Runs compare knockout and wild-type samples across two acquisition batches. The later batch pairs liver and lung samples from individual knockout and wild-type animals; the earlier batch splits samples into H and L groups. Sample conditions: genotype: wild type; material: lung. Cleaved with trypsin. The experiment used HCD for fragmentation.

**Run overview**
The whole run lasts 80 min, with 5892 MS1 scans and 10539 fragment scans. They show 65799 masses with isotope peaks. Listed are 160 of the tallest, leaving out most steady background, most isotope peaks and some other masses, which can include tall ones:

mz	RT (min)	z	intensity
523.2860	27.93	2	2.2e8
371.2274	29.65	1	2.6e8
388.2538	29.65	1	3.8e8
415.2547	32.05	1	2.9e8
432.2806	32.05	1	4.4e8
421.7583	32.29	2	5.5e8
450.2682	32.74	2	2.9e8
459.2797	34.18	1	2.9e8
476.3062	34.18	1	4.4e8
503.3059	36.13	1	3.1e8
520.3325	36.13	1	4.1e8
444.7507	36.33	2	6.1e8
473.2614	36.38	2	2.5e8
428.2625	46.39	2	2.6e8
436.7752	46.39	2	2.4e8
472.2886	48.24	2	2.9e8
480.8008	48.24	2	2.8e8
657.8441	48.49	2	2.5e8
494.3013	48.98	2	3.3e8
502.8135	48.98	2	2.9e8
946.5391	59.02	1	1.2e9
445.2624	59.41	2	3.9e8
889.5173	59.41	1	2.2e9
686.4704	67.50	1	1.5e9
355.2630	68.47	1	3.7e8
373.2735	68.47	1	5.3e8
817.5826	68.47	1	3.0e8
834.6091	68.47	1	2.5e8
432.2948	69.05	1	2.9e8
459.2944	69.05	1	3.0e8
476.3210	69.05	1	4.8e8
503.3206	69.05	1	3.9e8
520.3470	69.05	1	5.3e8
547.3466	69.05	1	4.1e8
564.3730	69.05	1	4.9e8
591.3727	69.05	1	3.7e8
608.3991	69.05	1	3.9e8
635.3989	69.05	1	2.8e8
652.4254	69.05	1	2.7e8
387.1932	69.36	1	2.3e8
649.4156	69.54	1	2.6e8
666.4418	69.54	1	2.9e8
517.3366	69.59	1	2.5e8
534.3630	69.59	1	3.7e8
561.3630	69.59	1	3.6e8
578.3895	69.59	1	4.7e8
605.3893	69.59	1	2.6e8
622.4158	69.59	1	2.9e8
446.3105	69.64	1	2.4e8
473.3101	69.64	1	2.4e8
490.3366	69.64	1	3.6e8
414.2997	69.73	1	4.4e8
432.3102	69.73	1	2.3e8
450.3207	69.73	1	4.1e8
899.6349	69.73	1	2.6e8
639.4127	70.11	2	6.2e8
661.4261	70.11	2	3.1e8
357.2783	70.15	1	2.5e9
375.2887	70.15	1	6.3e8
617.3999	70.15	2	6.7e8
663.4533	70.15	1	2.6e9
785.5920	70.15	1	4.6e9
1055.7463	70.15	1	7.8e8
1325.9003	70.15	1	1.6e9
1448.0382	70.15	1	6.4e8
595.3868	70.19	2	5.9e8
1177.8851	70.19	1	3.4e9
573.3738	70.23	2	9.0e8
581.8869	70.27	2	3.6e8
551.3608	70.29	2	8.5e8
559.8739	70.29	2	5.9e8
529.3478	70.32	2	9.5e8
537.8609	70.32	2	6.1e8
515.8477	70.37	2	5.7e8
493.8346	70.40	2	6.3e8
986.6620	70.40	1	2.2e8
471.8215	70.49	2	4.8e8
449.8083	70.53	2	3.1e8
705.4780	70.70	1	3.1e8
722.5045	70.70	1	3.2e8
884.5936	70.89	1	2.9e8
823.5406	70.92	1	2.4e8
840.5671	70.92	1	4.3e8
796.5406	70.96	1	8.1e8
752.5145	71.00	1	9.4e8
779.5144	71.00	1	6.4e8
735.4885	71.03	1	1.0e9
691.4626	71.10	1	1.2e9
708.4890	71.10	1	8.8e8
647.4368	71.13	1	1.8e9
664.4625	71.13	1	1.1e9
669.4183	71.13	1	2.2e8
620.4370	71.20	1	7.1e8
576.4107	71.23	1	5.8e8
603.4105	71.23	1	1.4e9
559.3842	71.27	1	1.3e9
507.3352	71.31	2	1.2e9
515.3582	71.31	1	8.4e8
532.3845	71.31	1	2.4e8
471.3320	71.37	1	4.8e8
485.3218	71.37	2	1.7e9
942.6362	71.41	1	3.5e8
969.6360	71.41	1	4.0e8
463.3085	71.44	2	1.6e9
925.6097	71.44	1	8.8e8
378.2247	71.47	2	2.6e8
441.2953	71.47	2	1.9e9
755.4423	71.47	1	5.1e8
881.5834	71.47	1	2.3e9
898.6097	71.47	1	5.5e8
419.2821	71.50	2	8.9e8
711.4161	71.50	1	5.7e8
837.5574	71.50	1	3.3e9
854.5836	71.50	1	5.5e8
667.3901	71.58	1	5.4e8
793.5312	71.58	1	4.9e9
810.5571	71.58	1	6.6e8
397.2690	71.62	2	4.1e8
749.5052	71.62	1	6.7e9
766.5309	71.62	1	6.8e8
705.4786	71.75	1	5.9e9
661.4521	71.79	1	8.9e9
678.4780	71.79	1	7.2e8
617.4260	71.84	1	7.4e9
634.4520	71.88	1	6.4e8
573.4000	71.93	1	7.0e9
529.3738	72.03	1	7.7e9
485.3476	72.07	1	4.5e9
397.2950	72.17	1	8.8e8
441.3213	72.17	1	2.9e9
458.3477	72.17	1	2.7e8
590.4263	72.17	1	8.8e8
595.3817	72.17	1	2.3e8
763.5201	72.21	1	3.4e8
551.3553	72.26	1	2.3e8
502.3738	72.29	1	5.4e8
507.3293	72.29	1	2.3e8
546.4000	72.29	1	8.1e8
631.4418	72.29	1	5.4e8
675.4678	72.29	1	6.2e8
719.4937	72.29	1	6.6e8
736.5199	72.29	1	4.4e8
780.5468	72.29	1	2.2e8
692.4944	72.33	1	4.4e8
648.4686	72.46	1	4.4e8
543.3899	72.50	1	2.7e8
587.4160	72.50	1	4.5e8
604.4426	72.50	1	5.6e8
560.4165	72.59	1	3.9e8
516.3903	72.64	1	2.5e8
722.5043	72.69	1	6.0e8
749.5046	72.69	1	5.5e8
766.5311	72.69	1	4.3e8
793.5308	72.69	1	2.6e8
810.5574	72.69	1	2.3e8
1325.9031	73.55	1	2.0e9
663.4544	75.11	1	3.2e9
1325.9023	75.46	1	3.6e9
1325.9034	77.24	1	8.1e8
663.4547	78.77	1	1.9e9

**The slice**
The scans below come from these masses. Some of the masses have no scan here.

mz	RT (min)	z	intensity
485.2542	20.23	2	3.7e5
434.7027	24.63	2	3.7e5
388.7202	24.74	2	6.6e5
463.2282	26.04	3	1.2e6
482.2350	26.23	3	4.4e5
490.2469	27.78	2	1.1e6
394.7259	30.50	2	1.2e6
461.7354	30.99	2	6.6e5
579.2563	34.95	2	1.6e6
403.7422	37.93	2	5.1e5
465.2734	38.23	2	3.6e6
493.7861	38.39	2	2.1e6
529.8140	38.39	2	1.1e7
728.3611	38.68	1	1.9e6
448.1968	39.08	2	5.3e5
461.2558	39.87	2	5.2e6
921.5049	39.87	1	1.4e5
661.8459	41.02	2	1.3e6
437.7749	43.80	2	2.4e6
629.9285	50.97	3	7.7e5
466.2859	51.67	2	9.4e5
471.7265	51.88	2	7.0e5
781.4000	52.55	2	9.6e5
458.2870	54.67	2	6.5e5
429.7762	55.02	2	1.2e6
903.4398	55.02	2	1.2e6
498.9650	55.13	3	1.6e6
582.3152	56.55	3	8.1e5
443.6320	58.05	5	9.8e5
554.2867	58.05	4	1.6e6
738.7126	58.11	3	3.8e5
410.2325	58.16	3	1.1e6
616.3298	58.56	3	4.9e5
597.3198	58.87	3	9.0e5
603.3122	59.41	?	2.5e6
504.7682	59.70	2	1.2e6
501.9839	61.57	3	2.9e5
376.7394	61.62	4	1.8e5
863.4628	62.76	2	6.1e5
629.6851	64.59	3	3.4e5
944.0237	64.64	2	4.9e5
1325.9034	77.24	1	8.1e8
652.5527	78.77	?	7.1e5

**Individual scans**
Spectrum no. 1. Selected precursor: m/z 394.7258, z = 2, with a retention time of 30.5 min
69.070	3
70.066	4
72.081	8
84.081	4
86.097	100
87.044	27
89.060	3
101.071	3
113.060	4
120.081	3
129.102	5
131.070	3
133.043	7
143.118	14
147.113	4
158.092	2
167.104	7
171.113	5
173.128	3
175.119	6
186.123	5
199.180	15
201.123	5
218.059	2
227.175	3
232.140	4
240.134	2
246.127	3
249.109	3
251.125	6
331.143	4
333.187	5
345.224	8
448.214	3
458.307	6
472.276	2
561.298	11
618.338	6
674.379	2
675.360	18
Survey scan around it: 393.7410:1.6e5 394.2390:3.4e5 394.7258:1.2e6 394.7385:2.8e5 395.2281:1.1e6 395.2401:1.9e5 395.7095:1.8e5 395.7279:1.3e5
Call: IGC[Carbamidomethyl]IIGR (prob. 0.98)
Assigned peaks: 175.119 y1+ | 232.140 y2+ | 345.224 y3+ | 458.307 y4+ | 618.338 y5+ | 675.360 y6+ | 171.113 b2+ | 331.143 b3+ | 158.092 y1-NH3+ | 143.118 a2+ | 199.180 internal-II-CO | 218.059 internal-GC[Carbamidomethyl] | 227.175 internal-II | 86.097 Imm-L/I | 133.043 Imm-C(cam)

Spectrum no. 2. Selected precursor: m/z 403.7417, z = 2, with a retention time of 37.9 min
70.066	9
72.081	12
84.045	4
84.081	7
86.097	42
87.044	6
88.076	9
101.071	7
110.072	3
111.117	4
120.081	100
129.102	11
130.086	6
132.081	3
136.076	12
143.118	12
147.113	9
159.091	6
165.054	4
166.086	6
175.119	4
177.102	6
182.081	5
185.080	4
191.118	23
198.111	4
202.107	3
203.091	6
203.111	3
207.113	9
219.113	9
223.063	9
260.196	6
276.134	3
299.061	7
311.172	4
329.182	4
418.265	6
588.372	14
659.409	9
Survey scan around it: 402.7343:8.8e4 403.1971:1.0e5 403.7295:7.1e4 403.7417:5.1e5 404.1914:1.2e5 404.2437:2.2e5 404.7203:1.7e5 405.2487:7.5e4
Call: FAGISALK (prob. 0.99)
Assigned peaks: 147.113 y1+ | 260.196 y2+ | 418.265 y4+ | 588.372 y6+ | 659.409 y7+ | 219.113 b2+ | 276.134 b3+ | 129.102 y1-H2O+ | 130.086 y1-NH3+ | 191.118 a2+ | 329.182 internal-AGIS | 84.081 Imm-K-NH3 | 86.097 Imm-L/I | 120.081 Imm-F

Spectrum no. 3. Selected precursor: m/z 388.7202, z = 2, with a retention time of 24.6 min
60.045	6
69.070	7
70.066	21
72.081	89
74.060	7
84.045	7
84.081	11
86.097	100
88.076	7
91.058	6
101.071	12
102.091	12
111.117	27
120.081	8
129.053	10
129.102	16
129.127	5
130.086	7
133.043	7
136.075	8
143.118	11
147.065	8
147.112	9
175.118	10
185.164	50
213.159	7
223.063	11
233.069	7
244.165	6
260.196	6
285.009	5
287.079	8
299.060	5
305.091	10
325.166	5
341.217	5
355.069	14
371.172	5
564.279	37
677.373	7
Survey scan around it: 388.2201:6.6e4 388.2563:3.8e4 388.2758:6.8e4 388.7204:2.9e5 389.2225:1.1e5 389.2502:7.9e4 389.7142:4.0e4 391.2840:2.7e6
Call: VLSC[Carbamidomethyl]GLK (prob. 0.50); something else (prob. 0.50)
Assigned peaks: 147.112 y1+ | 260.196 y2+ | 564.279 y5+ | 213.159 b2+ | 129.102 y1-H2O+ | 130.086 y1-NH3+ | 185.164 a2+ | 287.079 internal-SC[Carbamidomethyl]G-H2O | 305.091 internal-SC[Carbamidomethyl]G | 60.045 Imm-S | 72.081 Imm-V | 84.081 Imm-K-NH3 | 86.097 Imm-L/I | 133.043 Imm-C(cam)

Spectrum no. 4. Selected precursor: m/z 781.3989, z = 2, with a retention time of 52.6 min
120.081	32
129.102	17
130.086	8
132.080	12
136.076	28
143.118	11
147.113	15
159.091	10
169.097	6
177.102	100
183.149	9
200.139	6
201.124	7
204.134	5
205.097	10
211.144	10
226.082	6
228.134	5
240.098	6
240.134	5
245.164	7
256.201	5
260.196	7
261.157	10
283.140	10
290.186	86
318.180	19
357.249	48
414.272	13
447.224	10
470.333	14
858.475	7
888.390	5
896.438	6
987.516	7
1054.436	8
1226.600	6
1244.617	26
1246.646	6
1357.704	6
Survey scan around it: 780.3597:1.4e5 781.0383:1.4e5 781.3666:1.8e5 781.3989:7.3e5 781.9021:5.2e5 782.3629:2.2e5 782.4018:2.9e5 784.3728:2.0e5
Call: [Carbamidomethyl]-FLEQEC[Carbamidomethyl]DILPLK (prob. 0.85); something else (prob. 0.15)
Assigned peaks: 147.113 y1+ | 260.196 y2+ | 357.249 y3+ | 470.333 y4+ | 858.475 y7+ | 987.516 y8+ | 1244.617 y10+ | 1357.704 y11+ | 205.097 b1+ | 318.180 b2+ | 447.224 b3+ | 129.102 y1-H2O+ | 130.086 y1-NH3+ | 1226.600 y10-H2O+ | 177.102 a1+ | 290.186 a2+ | 183.149 internal-LP-CO | 211.144 internal-LP | 120.081 Imm-F

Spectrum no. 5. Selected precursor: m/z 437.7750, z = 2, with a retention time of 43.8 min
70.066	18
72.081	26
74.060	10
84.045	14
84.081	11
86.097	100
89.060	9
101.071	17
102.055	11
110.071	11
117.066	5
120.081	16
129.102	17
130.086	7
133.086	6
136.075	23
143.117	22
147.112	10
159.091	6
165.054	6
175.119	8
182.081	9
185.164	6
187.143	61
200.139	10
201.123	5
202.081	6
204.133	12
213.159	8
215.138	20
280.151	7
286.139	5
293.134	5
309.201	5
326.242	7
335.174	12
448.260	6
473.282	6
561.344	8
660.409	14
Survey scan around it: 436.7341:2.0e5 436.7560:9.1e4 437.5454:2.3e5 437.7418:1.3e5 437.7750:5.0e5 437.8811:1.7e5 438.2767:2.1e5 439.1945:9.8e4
Call: TLVLLMGK (prob. 0.99)
Assigned peaks: 147.112 y1+ | 204.133 y2+ | 335.174 y3+ | 448.260 y4+ | 561.344 y5+ | 660.409 y6+ | 215.138 b2+ | 129.102 y1-H2O+ | 130.086 y1-NH3+ | 74.060 a1+ | 187.143 a2+ | 185.164 internal-LV-CO | 213.159 internal-LV | 326.242 internal-LVL | 72.081 Imm-V | 84.081 Imm-K-NH3 | 86.097 Imm-L/I

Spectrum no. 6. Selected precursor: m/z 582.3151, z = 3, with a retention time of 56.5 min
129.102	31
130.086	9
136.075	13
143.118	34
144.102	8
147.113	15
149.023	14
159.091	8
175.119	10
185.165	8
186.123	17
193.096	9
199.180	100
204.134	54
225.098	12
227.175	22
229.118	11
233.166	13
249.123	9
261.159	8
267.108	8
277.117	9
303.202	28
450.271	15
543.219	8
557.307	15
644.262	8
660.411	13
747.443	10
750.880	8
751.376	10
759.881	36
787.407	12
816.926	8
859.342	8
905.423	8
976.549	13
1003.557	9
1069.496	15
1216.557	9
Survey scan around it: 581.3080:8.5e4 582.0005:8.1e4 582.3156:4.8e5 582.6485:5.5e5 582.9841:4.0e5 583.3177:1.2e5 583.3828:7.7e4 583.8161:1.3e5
Call: IIFEEHTQSPLFVGK (prob. 0.75); IIFEEHTQSPIFVGK (prob. 0.20)
Mass alone cannot separate the I and L versions.
Assigned peaks, taking the likeliest candidate: 147.113 y1+ | 204.134 y2+ | 303.202 y3+ | 450.271 y4+ | 660.411 y6+ | 747.443 y7+ | 976.549 y9+ | 557.307 y10++ | 759.881 y13++ | 227.175 b2+ | 129.102 y1-H2O+ | 130.086 y1-NH3+ | 186.123 y2-H2O+ | 750.880 y13-H2O++ | 751.376 b6-H2O+ | 199.180 a2+ | 233.166 internal-IF-CO | 249.123 internal-FE-CO | 261.159 internal-IF | 267.108 internal-EH | 277.117 internal-FE | 543.219 internal-FEEH

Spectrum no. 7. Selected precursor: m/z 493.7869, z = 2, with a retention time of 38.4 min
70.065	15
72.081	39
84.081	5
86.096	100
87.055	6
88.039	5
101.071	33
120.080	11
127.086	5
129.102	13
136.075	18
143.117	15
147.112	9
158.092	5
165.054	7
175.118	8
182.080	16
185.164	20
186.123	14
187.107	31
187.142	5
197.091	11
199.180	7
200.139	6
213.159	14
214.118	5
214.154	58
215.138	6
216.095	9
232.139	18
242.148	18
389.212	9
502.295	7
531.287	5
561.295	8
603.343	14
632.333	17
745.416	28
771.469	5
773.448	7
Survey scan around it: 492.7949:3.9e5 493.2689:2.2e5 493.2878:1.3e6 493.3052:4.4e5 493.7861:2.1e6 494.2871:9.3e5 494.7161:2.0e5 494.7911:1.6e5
Call: [Carbamidomethyl]-ALLTLADGR (prob. 0.70); something else (prob. 0.30)
Assigned peaks: 175.118 y1+ | 232.139 y2+ | 531.287 y5+ | 632.333 y6+ | 745.416 y7+ | 242.148 b2+ | 158.092 y1-NH3+ | 101.071 a1+ | 214.154 a2+ | 187.142 internal-LT-CO | 215.138 internal-LT | 86.096 Imm-L/I | 88.039 Imm-D

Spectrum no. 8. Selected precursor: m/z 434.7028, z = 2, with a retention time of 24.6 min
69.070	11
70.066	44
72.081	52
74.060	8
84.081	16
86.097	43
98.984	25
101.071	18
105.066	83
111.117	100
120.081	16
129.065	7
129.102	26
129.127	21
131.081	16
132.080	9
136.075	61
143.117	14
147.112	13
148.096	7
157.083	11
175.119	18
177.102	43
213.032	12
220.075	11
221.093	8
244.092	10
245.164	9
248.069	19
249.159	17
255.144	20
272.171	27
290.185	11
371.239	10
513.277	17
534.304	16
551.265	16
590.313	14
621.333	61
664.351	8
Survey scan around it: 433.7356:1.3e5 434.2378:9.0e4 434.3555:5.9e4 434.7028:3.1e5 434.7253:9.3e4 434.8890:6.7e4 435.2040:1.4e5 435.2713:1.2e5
Call: SC[Carbamidomethyl]SYVPR (prob. 0.99)
Assigned peaks: 175.119 y1+ | 272.171 y2+ | 371.239 y3+ | 534.304 y4+ | 621.333 y5+ | 248.069 b2+ | 255.144 y2-NH3+ | 220.075 a2+ | 70.066 Imm-P | 72.081 Imm-V | 136.075 Imm-Y

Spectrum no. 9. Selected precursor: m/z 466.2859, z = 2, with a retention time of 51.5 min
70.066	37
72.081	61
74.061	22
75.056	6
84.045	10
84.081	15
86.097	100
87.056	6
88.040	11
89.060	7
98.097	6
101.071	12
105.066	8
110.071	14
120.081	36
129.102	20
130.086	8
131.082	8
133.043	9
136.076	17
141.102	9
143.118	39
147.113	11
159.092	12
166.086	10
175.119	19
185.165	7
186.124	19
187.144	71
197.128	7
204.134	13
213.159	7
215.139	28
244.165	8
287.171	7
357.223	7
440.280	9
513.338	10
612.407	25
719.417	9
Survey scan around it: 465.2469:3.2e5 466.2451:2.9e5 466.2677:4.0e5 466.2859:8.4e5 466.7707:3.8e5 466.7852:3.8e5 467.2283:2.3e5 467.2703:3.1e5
Call: unidentified

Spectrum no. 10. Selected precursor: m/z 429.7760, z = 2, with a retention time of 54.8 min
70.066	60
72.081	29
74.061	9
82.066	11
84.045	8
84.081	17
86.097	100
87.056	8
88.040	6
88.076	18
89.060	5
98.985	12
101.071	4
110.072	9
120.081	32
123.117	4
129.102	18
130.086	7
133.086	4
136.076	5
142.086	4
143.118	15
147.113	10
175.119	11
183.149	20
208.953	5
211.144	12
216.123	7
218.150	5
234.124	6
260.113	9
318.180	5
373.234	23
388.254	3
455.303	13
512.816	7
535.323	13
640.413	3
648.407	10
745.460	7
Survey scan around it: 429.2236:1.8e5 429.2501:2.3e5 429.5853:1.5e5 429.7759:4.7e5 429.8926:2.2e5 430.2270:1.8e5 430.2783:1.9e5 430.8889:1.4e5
Call: LPLFGLAK (prob. 0.99)
Assigned peaks: 147.113 y1+ | 218.150 y2+ | 388.254 y4+ | 535.323 y5+ | 648.407 y6+ | 745.460 y7+ | 373.234 y7++ | 211.144 b2+ | 129.102 y1-H2O+ | 130.086 y1-NH3+ | 183.149 a2+ | 318.180 internal-LFG | 70.066 Imm-P | 84.081 Imm-K-NH3 | 86.097 Imm-L/I | 120.081 Imm-F

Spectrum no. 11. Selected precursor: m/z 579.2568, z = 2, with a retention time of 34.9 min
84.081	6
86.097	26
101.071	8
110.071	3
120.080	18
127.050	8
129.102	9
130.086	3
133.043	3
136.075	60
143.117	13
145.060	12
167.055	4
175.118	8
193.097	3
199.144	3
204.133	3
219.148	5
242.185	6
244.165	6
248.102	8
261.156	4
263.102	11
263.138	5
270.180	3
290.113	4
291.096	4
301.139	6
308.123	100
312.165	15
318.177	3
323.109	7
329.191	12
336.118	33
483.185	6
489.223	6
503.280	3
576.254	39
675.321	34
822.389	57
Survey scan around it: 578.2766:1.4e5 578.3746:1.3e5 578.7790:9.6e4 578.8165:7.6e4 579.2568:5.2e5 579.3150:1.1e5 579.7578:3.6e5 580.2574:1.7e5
Call: [Carbamidomethyl]-DYFVSC[Carbamidomethyl]PGR (prob. 0.65); D[Carbamidomethyl]YFVSC[Carbamidomethyl]PGR (prob. 0.05); something else (prob. 0.30)
The fragments leave the site open.
Assigned peaks, taking the likeliest candidate: 175.118 y1+ | 329.191 y3+ | 489.223 y4+ | 576.254 y5+ | 675.321 y6+ | 822.389 y7+ | 336.118 b2+ | 483.185 b3+ | 312.165 y3-NH3+ | 145.060 a1+ | 308.123 a2+ | 120.080 Imm-F | 133.043 Imm-C(cam) | 136.075 Imm-Y

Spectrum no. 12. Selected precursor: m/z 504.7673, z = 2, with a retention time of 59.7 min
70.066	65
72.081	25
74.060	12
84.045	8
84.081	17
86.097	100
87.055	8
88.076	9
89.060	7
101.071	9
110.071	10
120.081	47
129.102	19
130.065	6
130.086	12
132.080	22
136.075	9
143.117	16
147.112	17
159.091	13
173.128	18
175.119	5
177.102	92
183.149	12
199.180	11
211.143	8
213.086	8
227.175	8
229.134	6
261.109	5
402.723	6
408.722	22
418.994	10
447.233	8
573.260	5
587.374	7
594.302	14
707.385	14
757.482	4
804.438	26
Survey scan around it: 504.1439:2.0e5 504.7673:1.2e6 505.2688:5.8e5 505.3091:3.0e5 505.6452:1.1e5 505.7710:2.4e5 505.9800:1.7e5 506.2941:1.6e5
Call: [Carbamidomethyl]-FPLFGGWK (prob. 0.85); something else (prob. 0.15)
Assigned peaks: 147.112 y1+ | 447.233 y4+ | 594.302 y5+ | 707.385 y6+ | 804.438 y7+ | 402.723 y7++ | 129.102 y1-H2O+ | 130.086 y1-NH3+ | 177.102 a1+ | 183.149 internal-PL-CO | 211.143 internal-PL | 70.066 Imm-P | 84.081 Imm-K-NH3 | 86.097 Imm-L/I | 120.081 Imm-F | 159.091 Imm-W

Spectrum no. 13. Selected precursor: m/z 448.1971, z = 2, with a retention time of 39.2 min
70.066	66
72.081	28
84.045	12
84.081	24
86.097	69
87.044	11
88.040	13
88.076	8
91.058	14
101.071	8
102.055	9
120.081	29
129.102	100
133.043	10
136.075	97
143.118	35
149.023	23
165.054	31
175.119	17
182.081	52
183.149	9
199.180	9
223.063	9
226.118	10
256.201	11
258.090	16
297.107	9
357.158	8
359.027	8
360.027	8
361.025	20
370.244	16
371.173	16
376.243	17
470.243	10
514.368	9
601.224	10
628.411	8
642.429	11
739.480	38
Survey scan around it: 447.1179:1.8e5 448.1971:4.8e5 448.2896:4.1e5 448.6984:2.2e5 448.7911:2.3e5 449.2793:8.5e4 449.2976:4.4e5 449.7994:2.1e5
Call: LPC[Carbamidomethyl]VEDY (prob. 0.50); something else (prob. 0.50)
Assigned peaks: 182.081 y1+ | 297.107 y2+ | 371.173 b3+ | 470.243 b4+ | 183.149 a2+ | 357.158 internal-PC[Carbamidomethyl]V | 70.066 Imm-P | 72.081 Imm-V | 84.045 Imm-E-H2O | 86.097 Imm-L/I | 88.040 Imm-D | 102.055 Imm-E | 133.043 Imm-C(cam) | 136.075 Imm-Y

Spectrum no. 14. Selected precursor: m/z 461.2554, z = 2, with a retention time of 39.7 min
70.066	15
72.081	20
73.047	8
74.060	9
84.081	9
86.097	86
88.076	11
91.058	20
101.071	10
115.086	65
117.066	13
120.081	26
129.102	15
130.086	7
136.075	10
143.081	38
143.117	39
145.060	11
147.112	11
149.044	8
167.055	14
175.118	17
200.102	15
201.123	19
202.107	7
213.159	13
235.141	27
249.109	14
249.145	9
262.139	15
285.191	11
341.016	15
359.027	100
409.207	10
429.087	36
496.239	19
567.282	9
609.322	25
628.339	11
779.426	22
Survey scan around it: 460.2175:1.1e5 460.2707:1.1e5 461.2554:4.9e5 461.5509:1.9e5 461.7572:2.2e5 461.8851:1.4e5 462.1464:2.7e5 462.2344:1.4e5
Call: AAGILSFDK (prob. 0.99)
Assigned peaks: 147.112 y1+ | 262.139 y2+ | 409.207 y3+ | 496.239 y4+ | 609.322 y5+ | 779.426 y7+ | 143.081 b2+ | 200.102 b3+ | 129.102 y1-H2O+ | 130.086 y1-NH3+ | 115.086 a2+ | 201.123 internal-LS | 84.081 Imm-K-NH3 | 86.097 Imm-L/I | 120.081 Imm-F

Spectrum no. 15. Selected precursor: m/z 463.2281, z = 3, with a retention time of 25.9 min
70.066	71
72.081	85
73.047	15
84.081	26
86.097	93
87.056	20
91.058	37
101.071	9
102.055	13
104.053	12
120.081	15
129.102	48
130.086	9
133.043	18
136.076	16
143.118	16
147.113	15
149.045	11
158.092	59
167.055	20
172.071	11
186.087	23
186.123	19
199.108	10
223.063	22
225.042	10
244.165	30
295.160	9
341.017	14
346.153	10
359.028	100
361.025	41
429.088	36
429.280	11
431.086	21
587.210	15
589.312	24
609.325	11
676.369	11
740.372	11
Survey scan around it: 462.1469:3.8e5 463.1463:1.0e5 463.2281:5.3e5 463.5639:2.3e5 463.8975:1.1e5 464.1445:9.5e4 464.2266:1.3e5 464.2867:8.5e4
Call: LPEC[Carbamidomethyl]EAVC[Carbamidomethyl]GKPK (prob. 0.90)
Assigned peaks: 147.113 y1+ | 244.165 y2+ | 429.280 y4+ | 589.312 y5+ | 295.160 y5++ | 129.102 y1-H2O+ | 130.086 y1-NH3+ | 346.153 internal-C[Carbamidomethyl]GK | 587.210 internal-PEC[Carbamidomethyl]EA | 70.066 Imm-P | 72.081 Imm-V | 84.081 Imm-K-NH3 | 86.097 Imm-L/I | 102.055 Imm-E | 133.043 Imm-C(cam)

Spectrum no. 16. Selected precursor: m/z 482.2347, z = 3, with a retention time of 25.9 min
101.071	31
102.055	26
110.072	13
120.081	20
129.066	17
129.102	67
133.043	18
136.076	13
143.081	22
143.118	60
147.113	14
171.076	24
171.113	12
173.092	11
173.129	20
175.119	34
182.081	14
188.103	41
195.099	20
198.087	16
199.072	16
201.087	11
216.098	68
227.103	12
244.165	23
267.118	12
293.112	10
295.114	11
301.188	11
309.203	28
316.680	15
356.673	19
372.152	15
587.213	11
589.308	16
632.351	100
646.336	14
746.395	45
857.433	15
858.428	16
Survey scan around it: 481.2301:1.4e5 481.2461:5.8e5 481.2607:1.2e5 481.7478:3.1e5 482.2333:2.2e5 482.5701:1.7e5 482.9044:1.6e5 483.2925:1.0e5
Call: [Carbamidomethyl]-LPEC[Carbamidomethyl]EAVC[Carbamidomethyl]GKPK (prob. 0.35); something else (prob. 0.65)
Assigned peaks: 147.113 y1+ | 244.165 y2+ | 589.308 y5+ | 171.113 b1+ | 129.102 y1-H2O+ | 143.118 a1+ | 102.055 Imm-E | 133.043 Imm-C(cam)

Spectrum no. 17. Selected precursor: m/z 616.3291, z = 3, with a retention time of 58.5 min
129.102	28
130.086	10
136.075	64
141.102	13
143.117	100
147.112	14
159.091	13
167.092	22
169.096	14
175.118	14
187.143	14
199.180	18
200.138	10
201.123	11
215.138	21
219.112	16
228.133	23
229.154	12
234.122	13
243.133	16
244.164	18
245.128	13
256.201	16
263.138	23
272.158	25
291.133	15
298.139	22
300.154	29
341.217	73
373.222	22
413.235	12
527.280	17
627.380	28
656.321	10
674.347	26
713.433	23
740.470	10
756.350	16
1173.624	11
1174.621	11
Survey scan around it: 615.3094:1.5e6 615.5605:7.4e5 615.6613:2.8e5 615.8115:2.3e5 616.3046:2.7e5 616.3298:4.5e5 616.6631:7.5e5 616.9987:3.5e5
Call: [Carbamidomethyl]-IEINFPAEYPFKPPK (prob. 0.70); something else (prob. 0.30)
Assigned peaks: 147.112 y1+ | 244.164 y2+ | 341.217 y3+ | 713.433 y6+ | 1173.624 y10+ | 300.154 b2+ | 413.235 b3+ | 527.280 b4+ | 674.347 b5+ | 129.102 y1-H2O+ | 130.086 y1-NH3+ | 143.117 a1+ | 272.158 a2+ | 141.102 internal-PA-CO | 169.096 internal-PA | 200.138 internal-IN-CO | 215.138 internal-EI-CO | 228.133 internal-IN | 243.133 internal-EI | 245.128 internal-FP | 298.139 internal-PAE | 373.222 internal-PFK | 136.075 Imm-Y | 1174.621 y10+ isotope

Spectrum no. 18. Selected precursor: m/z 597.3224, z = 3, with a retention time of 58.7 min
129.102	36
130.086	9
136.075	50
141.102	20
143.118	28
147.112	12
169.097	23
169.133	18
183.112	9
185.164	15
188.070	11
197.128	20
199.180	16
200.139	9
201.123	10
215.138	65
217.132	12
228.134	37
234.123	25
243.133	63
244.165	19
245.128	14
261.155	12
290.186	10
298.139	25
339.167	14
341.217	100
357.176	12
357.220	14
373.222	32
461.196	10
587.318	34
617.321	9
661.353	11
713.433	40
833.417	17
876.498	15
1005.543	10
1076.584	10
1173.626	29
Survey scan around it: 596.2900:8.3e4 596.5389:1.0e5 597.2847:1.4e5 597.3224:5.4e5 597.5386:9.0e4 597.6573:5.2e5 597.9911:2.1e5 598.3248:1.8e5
Call: IEINFPAEYPFKPPK (prob. 0.99)
Assigned peaks: 147.112 y1+ | 244.165 y2+ | 341.217 y3+ | 713.433 y6+ | 357.220 y6++ | 876.498 y7+ | 1005.543 y8+ | 1076.584 y9+ | 1173.626 y10+ | 587.318 y10++ | 243.133 b2+ | 129.102 y1-H2O+ | 130.086 y1-NH3+ | 215.138 a2+ | 141.102 internal-PA-CO | 169.097 internal-PA | 200.139 internal-IN-CO | 217.132 internal-FP-CO | 228.134 internal-IN | 245.128 internal-FP | 298.139 internal-PAE | 339.167 internal-EIN-H2O | 357.176 internal-EIN | 373.222 internal-PFK | 136.075 Imm-Y

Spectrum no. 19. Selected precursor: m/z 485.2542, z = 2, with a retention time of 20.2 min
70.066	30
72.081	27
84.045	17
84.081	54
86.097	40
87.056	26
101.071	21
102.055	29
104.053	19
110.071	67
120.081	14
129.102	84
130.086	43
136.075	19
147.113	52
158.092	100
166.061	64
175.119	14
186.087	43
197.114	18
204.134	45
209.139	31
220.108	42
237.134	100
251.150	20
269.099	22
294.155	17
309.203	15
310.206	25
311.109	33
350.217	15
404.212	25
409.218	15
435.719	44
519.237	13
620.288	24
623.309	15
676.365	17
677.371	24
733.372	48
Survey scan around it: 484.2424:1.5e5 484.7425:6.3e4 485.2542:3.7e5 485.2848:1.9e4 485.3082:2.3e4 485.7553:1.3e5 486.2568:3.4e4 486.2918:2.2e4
Call: VHLTDAE[Carbamidomethyl]K (prob. 0.60); VHLTD[Carbamidomethyl]AEK (prob. 0.10); something else (prob. 0.30)
The fragments leave the site open.
Assigned peaks, taking the likeliest candidate: 147.113 y1+ | 404.212 y3+ | 519.237 y4+ | 620.288 y5+ | 733.372 y6+ | 435.719 y7++ | 237.134 b2+ | 350.217 b3+ | 129.102 y1-H2O+ | 130.086 y1-NH3+ | 209.139 a2+ | 72.081 Imm-V | 84.081 Imm-K-NH3 | 86.097 Imm-L/I | 110.071 Imm-H

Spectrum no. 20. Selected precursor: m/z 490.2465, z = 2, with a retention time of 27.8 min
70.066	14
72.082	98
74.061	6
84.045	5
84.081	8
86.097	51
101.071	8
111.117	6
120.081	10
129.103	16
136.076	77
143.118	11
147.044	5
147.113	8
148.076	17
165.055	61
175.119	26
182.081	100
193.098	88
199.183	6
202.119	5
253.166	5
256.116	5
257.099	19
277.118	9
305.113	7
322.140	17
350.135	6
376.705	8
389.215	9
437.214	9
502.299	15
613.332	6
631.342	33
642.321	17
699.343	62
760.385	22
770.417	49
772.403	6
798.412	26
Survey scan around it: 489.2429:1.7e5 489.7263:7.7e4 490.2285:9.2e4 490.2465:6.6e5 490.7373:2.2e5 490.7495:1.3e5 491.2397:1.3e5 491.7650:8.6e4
Call: LRAEGDGVY (prob. 0.65); something else (prob. 0.35)
Assigned peaks: 182.081 y1+ | 642.321 b6+ | 699.343 b7+ | 798.412 b8+ | 253.166 b2-NH3+ | 770.417 a8+ | 72.082 Imm-V | 84.045 Imm-E-H2O | 86.097 Imm-L/I | 136.076 Imm-Y

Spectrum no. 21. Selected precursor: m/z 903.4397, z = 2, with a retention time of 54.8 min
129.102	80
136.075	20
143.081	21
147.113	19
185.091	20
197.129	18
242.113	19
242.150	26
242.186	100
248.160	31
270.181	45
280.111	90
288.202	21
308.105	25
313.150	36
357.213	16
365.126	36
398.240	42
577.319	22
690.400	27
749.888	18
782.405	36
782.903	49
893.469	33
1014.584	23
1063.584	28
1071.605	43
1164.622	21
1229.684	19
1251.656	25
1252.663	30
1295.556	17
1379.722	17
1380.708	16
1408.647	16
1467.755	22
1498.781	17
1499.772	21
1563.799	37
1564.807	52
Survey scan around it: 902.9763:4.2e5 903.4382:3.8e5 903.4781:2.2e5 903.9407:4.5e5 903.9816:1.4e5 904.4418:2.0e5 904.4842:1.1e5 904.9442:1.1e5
Call: C[Carbamidomethyl]FGPDGTGPNILTDITK (prob. 0.99)
Assigned peaks: 147.113 y1+ | 248.160 y2+ | 577.319 y5+ | 690.400 y6+ | 1014.584 y9+ | 1071.605 y10+ | 1229.684 y12+ | 1498.781 y15+ | 749.888 y15++ | 308.105 b2+ | 365.126 b3+ | 129.102 y1-H2O+ | 280.111 a2+ | 313.150 internal-GTGP | 1499.772 y15+ isotope

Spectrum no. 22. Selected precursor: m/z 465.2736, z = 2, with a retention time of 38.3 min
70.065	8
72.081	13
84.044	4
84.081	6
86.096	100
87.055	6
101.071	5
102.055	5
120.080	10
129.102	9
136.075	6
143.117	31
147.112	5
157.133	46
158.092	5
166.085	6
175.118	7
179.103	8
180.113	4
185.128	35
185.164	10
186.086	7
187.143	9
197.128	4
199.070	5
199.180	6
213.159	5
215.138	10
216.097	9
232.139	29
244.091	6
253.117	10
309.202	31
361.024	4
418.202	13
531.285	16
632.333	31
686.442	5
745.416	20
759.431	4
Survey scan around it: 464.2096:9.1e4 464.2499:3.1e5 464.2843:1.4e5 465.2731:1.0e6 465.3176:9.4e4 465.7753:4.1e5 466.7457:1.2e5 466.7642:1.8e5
Call: ALLTLADGR (prob. 0.99)
Assigned peaks: 175.118 y1+ | 232.139 y2+ | 418.202 y4+ | 531.285 y5+ | 632.333 y6+ | 745.416 y7+ | 185.128 b2+ | 158.092 y1-NH3+ | 157.133 a2+ | 187.143 internal-LT-CO | 197.128 internal-LT-H2O | 215.138 internal-LT | 244.091 internal-ADG | 86.096 Imm-L/I

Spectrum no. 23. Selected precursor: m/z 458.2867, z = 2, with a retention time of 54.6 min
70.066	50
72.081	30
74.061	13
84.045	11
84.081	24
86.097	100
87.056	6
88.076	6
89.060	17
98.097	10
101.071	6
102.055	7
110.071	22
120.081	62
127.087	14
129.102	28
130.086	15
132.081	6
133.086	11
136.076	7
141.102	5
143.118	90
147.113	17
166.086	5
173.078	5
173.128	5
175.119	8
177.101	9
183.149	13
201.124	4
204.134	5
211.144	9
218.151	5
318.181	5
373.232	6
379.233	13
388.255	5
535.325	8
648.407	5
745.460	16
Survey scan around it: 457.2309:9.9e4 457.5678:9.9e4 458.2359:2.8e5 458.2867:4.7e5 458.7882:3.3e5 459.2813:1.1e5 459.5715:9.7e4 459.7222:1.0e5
Against scan 10, the neutral mass is about 57.02 Da heavier. Shared peaks include that scan's y1+, y2+, y4+, y5+, y6+, y7+ and y7++.
Call: [Carbamidomethyl]-LPLFGLAK (prob. 0.75); something else (prob. 0.25)
Assigned peaks: 147.113 y1+ | 218.151 y2+ | 388.255 y4+ | 535.325 y5+ | 648.407 y6+ | 745.460 y7+ | 373.232 y7++ | 129.102 y1-H2O+ | 130.086 y1-NH3+ | 201.124 y2-NH3+ | 143.118 a1+ | 183.149 internal-PL-CO | 211.144 internal-PL | 318.181 internal-LFG | 70.066 Imm-P | 84.081 Imm-K-NH3 | 86.097 Imm-L/I | 120.081 Imm-F

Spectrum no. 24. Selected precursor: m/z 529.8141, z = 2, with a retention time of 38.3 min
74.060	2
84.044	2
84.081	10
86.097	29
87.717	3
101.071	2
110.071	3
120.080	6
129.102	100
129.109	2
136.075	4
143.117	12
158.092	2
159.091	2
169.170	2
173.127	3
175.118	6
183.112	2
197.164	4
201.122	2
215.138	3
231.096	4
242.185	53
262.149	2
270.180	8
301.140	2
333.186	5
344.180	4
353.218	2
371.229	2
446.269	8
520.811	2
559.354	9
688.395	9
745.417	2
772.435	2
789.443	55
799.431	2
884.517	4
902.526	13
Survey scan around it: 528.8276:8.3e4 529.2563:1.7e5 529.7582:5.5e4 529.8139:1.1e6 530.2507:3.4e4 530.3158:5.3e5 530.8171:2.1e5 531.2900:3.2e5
Call: LEKEIASLR (prob. 0.60); LKEEIASLR (prob. 0.40)
These differ by one swap of neighbours.
Assigned peaks, taking the likeliest candidate: 175.118 y1+ | 446.269 y4+ | 559.354 y5+ | 688.395 y6+ | 371.229 b3+ | 158.092 y1-NH3+ | 353.218 b3-H2O+ | 215.138 a2+ | 520.811 precursor-H2O++ | 84.044 Imm-E-H2O | 84.081 Imm-K-NH3 | 86.097 Imm-L/I

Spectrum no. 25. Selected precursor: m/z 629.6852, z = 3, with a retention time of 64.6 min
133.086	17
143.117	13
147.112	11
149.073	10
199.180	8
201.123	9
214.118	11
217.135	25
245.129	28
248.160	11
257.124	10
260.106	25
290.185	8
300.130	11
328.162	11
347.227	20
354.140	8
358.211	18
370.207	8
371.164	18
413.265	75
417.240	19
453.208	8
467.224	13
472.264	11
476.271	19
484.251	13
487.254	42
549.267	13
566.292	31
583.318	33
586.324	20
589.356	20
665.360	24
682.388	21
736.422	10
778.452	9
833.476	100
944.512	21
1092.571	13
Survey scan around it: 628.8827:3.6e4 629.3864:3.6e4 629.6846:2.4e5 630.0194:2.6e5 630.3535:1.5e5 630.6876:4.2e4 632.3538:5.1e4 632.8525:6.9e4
Call: VNNAALVIMQPFLEVTK (prob. 0.98)
Assigned peaks: 147.112 y1+ | 248.160 y2+ | 347.227 y3+ | 476.271 y4+ | 589.356 y5+ | 736.422 y6+ | 833.476 y7+ | 417.240 y7++ | 1092.571 y9+ | 214.118 b2+ | 328.162 b3+ | 583.318 b6+ | 682.388 b7+ | 944.512 y8-NH3+ | 472.264 y8-H2O++ | 453.208 b5-NH3+ | 566.292 b6-NH3+ | 665.360 b7-NH3+ | 778.452 b8-NH3+ | 201.123 internal-VT | 217.135 internal-IM-CO | 245.129 internal-IM | 257.124 internal-NAA | 260.106 internal-MQ | 300.130 internal-NNA | 358.211 internal-PFL | 370.207 internal-NAAL | 371.164 internal-NNAA | 487.254 internal-PFLE | 586.324 internal-PFLEV

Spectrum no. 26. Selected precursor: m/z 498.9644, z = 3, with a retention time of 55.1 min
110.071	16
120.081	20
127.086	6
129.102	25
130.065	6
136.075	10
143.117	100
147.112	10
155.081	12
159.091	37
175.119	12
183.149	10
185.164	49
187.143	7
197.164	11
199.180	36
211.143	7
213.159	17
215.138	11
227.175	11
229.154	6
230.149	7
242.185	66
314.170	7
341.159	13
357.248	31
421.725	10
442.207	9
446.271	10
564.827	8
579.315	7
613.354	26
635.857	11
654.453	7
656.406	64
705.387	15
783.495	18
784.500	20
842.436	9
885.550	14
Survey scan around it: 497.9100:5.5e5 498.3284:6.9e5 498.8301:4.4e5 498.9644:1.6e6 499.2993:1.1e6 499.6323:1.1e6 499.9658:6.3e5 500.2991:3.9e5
Call: [Carbamidomethyl]-LVPGWTKPITIGR (prob. 0.65); something else (prob. 0.35)
Assigned peaks: 175.119 y1+ | 446.271 y4+ | 656.406 y6+ | 784.500 y7+ | 885.550 y8+ | 564.827 y10++ | 613.354 y11++ | 143.117 a1+ | 242.185 a2+ | 127.086 internal-PG-CO | 155.081 internal-PG | 183.149 internal-PI-CO | 187.143 internal-IT-CO | 211.143 internal-PI | 215.138 internal-IT | 230.149 internal-TK | 341.159 internal-PGW | 442.207 internal-PGWT | 159.091 Imm-W

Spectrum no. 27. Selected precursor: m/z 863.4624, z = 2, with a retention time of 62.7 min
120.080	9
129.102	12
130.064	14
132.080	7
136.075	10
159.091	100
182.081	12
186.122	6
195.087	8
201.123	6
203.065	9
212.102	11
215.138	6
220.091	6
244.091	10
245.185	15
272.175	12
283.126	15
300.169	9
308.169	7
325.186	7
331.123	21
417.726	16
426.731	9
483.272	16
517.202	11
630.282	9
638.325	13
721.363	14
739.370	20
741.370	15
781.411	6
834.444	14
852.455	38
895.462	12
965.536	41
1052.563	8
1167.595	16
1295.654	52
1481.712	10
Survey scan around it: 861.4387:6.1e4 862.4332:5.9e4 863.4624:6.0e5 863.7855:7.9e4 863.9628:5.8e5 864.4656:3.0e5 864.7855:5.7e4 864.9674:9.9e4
Call: HGLTTGATLISDQWLL (prob. 0.99)
Assigned peaks: 245.185 y2+ | 195.087 b2+ | 308.169 b3+ | 638.325 b7+ | 739.370 b8+ | 852.455 b9+ | 426.731 b9++ | 965.536 b10+ | 483.272 b10++ | 1052.563 b11+ | 1167.595 b12+ | 1295.654 b13+ | 741.370 b14++ | 721.363 b8-H2O+ | 834.444 b9-H2O+ | 417.726 b9-H2O++ | 201.123 internal-IS | 203.065 internal-SD | 215.138 internal-LT | 244.091 internal-DQ | 272.175 internal-WL-CO | 300.169 internal-WL | 331.123 internal-SDQ | 517.202 internal-SDQW | 159.091 Imm-W

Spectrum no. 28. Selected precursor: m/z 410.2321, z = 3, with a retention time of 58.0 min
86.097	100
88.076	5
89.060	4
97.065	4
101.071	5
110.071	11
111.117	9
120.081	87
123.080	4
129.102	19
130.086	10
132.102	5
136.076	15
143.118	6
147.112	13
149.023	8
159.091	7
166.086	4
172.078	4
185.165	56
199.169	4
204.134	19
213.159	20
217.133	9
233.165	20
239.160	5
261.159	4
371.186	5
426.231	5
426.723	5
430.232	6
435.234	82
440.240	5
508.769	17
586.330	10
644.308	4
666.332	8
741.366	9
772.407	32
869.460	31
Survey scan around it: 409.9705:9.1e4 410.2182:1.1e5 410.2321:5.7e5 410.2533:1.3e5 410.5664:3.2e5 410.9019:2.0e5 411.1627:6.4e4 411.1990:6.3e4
Call: VLFPWRPEGK (prob. 0.99)
Assigned peaks: 147.112 y1+ | 204.134 y2+ | 430.232 y4+ | 586.330 y5+ | 772.407 y6+ | 869.460 y7+ | 435.234 y7++ | 508.769 y8++ | 213.159 b2+ | 129.102 y1-H2O+ | 130.086 y1-NH3+ | 426.231 y7-H2O++ | 426.723 y7-NH3++ | 185.165 a2+ | 233.165 internal-LF-CO | 261.159 internal-LF | 440.240 internal-PWR | 666.332 internal-PWRPE | 86.097 Imm-L/I | 120.081 Imm-F | 159.091 Imm-W

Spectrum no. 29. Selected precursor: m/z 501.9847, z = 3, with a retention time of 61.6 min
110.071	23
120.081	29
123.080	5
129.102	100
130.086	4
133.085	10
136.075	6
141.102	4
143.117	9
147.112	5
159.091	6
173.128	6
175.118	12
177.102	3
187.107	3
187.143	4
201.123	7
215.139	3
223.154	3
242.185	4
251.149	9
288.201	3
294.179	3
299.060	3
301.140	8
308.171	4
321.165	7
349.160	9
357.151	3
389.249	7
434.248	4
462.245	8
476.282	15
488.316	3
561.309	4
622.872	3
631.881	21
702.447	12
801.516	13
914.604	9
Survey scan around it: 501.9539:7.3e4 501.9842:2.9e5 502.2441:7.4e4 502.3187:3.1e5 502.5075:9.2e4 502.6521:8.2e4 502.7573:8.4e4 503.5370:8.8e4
Call: LKPGGHLVTLVTLR (prob. 0.99)
Assigned peaks: 175.118 y1+ | 288.201 y2+ | 389.249 y3+ | 488.316 y4+ | 702.447 y6+ | 801.516 y7+ | 914.604 y8+ | 631.881 y12++ | 242.185 b2+ | 622.872 y12-H2O++ | 308.171 internal-GHL | 349.160 internal-PGGH | 462.245 internal-PGGHL | 561.309 internal-PGGHLV | 110.071 Imm-H

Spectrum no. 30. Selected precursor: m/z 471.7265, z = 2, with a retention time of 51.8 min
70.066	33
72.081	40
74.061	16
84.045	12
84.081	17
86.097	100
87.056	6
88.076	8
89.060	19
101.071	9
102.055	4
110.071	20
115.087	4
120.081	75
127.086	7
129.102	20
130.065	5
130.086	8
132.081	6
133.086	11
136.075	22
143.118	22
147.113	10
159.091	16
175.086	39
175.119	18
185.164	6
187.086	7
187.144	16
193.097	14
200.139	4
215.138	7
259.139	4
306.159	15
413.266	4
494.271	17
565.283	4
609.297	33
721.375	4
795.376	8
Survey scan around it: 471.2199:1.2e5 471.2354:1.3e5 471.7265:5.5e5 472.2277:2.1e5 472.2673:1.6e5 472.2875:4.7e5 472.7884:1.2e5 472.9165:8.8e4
Call: FWDFATR (prob. 0.85); something else (prob. 0.15)
Assigned peaks: 175.119 y1+ | 494.271 y4+ | 609.297 y5+ | 795.376 y6+ | 259.139 y2-NH3+ | 306.159 a2+ | 74.061 Imm-T | 120.081 Imm-F | 159.091 Imm-W

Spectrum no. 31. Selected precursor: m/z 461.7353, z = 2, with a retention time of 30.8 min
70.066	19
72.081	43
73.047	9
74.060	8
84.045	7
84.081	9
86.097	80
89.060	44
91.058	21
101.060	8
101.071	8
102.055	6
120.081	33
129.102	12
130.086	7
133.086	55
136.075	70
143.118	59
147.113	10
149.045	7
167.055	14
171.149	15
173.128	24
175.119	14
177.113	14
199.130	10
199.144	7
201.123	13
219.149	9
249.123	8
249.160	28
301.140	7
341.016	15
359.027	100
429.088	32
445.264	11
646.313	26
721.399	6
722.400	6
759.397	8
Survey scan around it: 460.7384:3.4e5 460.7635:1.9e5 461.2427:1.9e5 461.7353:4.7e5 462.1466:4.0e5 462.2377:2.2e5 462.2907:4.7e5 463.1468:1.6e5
Call: YLNDLER (prob. 0.30); IYNIEDR (prob. 0.20); something else (prob. 0.50)
More than one sequence is compatible with the scan.
Assigned peaks, taking the likeliest candidate: 175.119 y1+ | 646.313 y5+ | 759.397 y6+ | 249.160 a2+ | 84.045 Imm-E-H2O | 86.097 Imm-L/I | 102.055 Imm-E | 136.075 Imm-Y

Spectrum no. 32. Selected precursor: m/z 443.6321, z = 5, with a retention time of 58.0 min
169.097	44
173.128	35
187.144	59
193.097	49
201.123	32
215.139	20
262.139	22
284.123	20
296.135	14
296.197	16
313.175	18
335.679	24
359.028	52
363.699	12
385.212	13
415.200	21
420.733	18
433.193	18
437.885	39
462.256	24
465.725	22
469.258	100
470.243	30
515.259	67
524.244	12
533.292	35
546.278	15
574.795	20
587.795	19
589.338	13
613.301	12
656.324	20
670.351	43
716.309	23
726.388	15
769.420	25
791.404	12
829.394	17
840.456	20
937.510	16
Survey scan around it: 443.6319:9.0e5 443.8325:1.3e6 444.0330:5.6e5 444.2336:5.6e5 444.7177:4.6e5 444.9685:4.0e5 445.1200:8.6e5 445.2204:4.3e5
Call: VTLASHHPADFTPAVHASLDK (prob. 0.90)
Assigned peaks: 262.139 y2+ | 462.256 y4+ | 533.292 y5+ | 670.351 y6+ | 335.679 y6++ | 769.420 y7+ | 385.212 y7++ | 840.456 y8+ | 420.733 y8++ | 937.510 y9+ | 469.258 y9++ | 313.175 y9+++ | 201.123 b2+ | 515.259 b10++ | 296.197 b3-H2O+ | 173.128 a2+ | 169.097 internal-PA | 187.144 internal-TL-CO | 215.139 internal-TL | 284.123 internal-PAD | 296.135 internal-ASH | 433.193 internal-ASHH

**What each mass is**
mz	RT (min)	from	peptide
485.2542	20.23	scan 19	VHLTDAE[Carbamidomethyl]K (uncertain)
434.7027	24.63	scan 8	SC[Carbamidomethyl]SYVPR
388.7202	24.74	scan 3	VLSC[Carbamidomethyl]GLK (uncertain)
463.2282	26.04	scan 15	LPEC[Carbamidomethyl]EAVC[Carbamidomethyl]GKPK
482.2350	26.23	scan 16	[Carbamidomethyl]-LPEC[Carbamidomethyl]EAVC[Carbamidomethyl]GKPK (only a guess)
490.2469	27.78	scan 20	LRAEGDGVY (uncertain)
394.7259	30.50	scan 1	IGC[Carbamidomethyl]IIGR
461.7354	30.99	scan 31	YLNDLER (only a guess)
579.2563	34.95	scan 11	[Carbamidomethyl]-DYFVSC[Carbamidomethyl]PGR (uncertain)
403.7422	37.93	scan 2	FAGISALK
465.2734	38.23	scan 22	ALLTLADGR
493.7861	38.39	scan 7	[Carbamidomethyl]-ALLTLADGR (uncertain)
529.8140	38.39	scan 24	LEKEIASLR (uncertain)
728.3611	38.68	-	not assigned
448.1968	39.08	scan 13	LPC[Carbamidomethyl]VEDY (only a guess)
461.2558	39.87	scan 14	AAGILSFDK
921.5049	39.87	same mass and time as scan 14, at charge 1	AAGILSFDK
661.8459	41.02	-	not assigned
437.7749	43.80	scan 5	TLVLLMGK
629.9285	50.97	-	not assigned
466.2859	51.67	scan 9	not assigned
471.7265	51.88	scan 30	FWDFATR
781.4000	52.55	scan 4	[Carbamidomethyl]-FLEQEC[Carbamidomethyl]DILPLK
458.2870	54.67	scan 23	[Carbamidomethyl]-LPLFGLAK (uncertain)
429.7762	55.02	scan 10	LPLFGLAK
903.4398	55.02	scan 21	C[Carbamidomethyl]FGPDGTGPNILTDITK
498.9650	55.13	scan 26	[Carbamidomethyl]-LVPGWTKPITIGR (uncertain)
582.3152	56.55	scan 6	IIFEEHTQSPLFVGK (I or L uncertain)
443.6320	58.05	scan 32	VTLASHHPADFTPAVHASLDK
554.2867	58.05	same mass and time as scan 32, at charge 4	VTLASHHPADFTPAVHASLDK
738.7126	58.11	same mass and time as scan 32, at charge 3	VTLASHHPADFTPAVHASLDK
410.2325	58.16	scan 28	VLFPWRPEGK
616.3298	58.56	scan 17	[Carbamidomethyl]-IEINFPAEYPFKPPK (uncertain)
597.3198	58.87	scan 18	IEINFPAEYPFKPPK
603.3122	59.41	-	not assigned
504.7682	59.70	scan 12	[Carbamidomethyl]-FPLFGGWK
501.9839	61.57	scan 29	LKPGGHLVTLVTLR
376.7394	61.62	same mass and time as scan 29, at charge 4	LKPGGHLVTLVTLR
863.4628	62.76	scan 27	HGLTTGATLISDQWLL
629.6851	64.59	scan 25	VNNAALVIMQPFLEVTK
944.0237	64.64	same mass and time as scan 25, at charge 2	VNNAALVIMQPFLEVTK
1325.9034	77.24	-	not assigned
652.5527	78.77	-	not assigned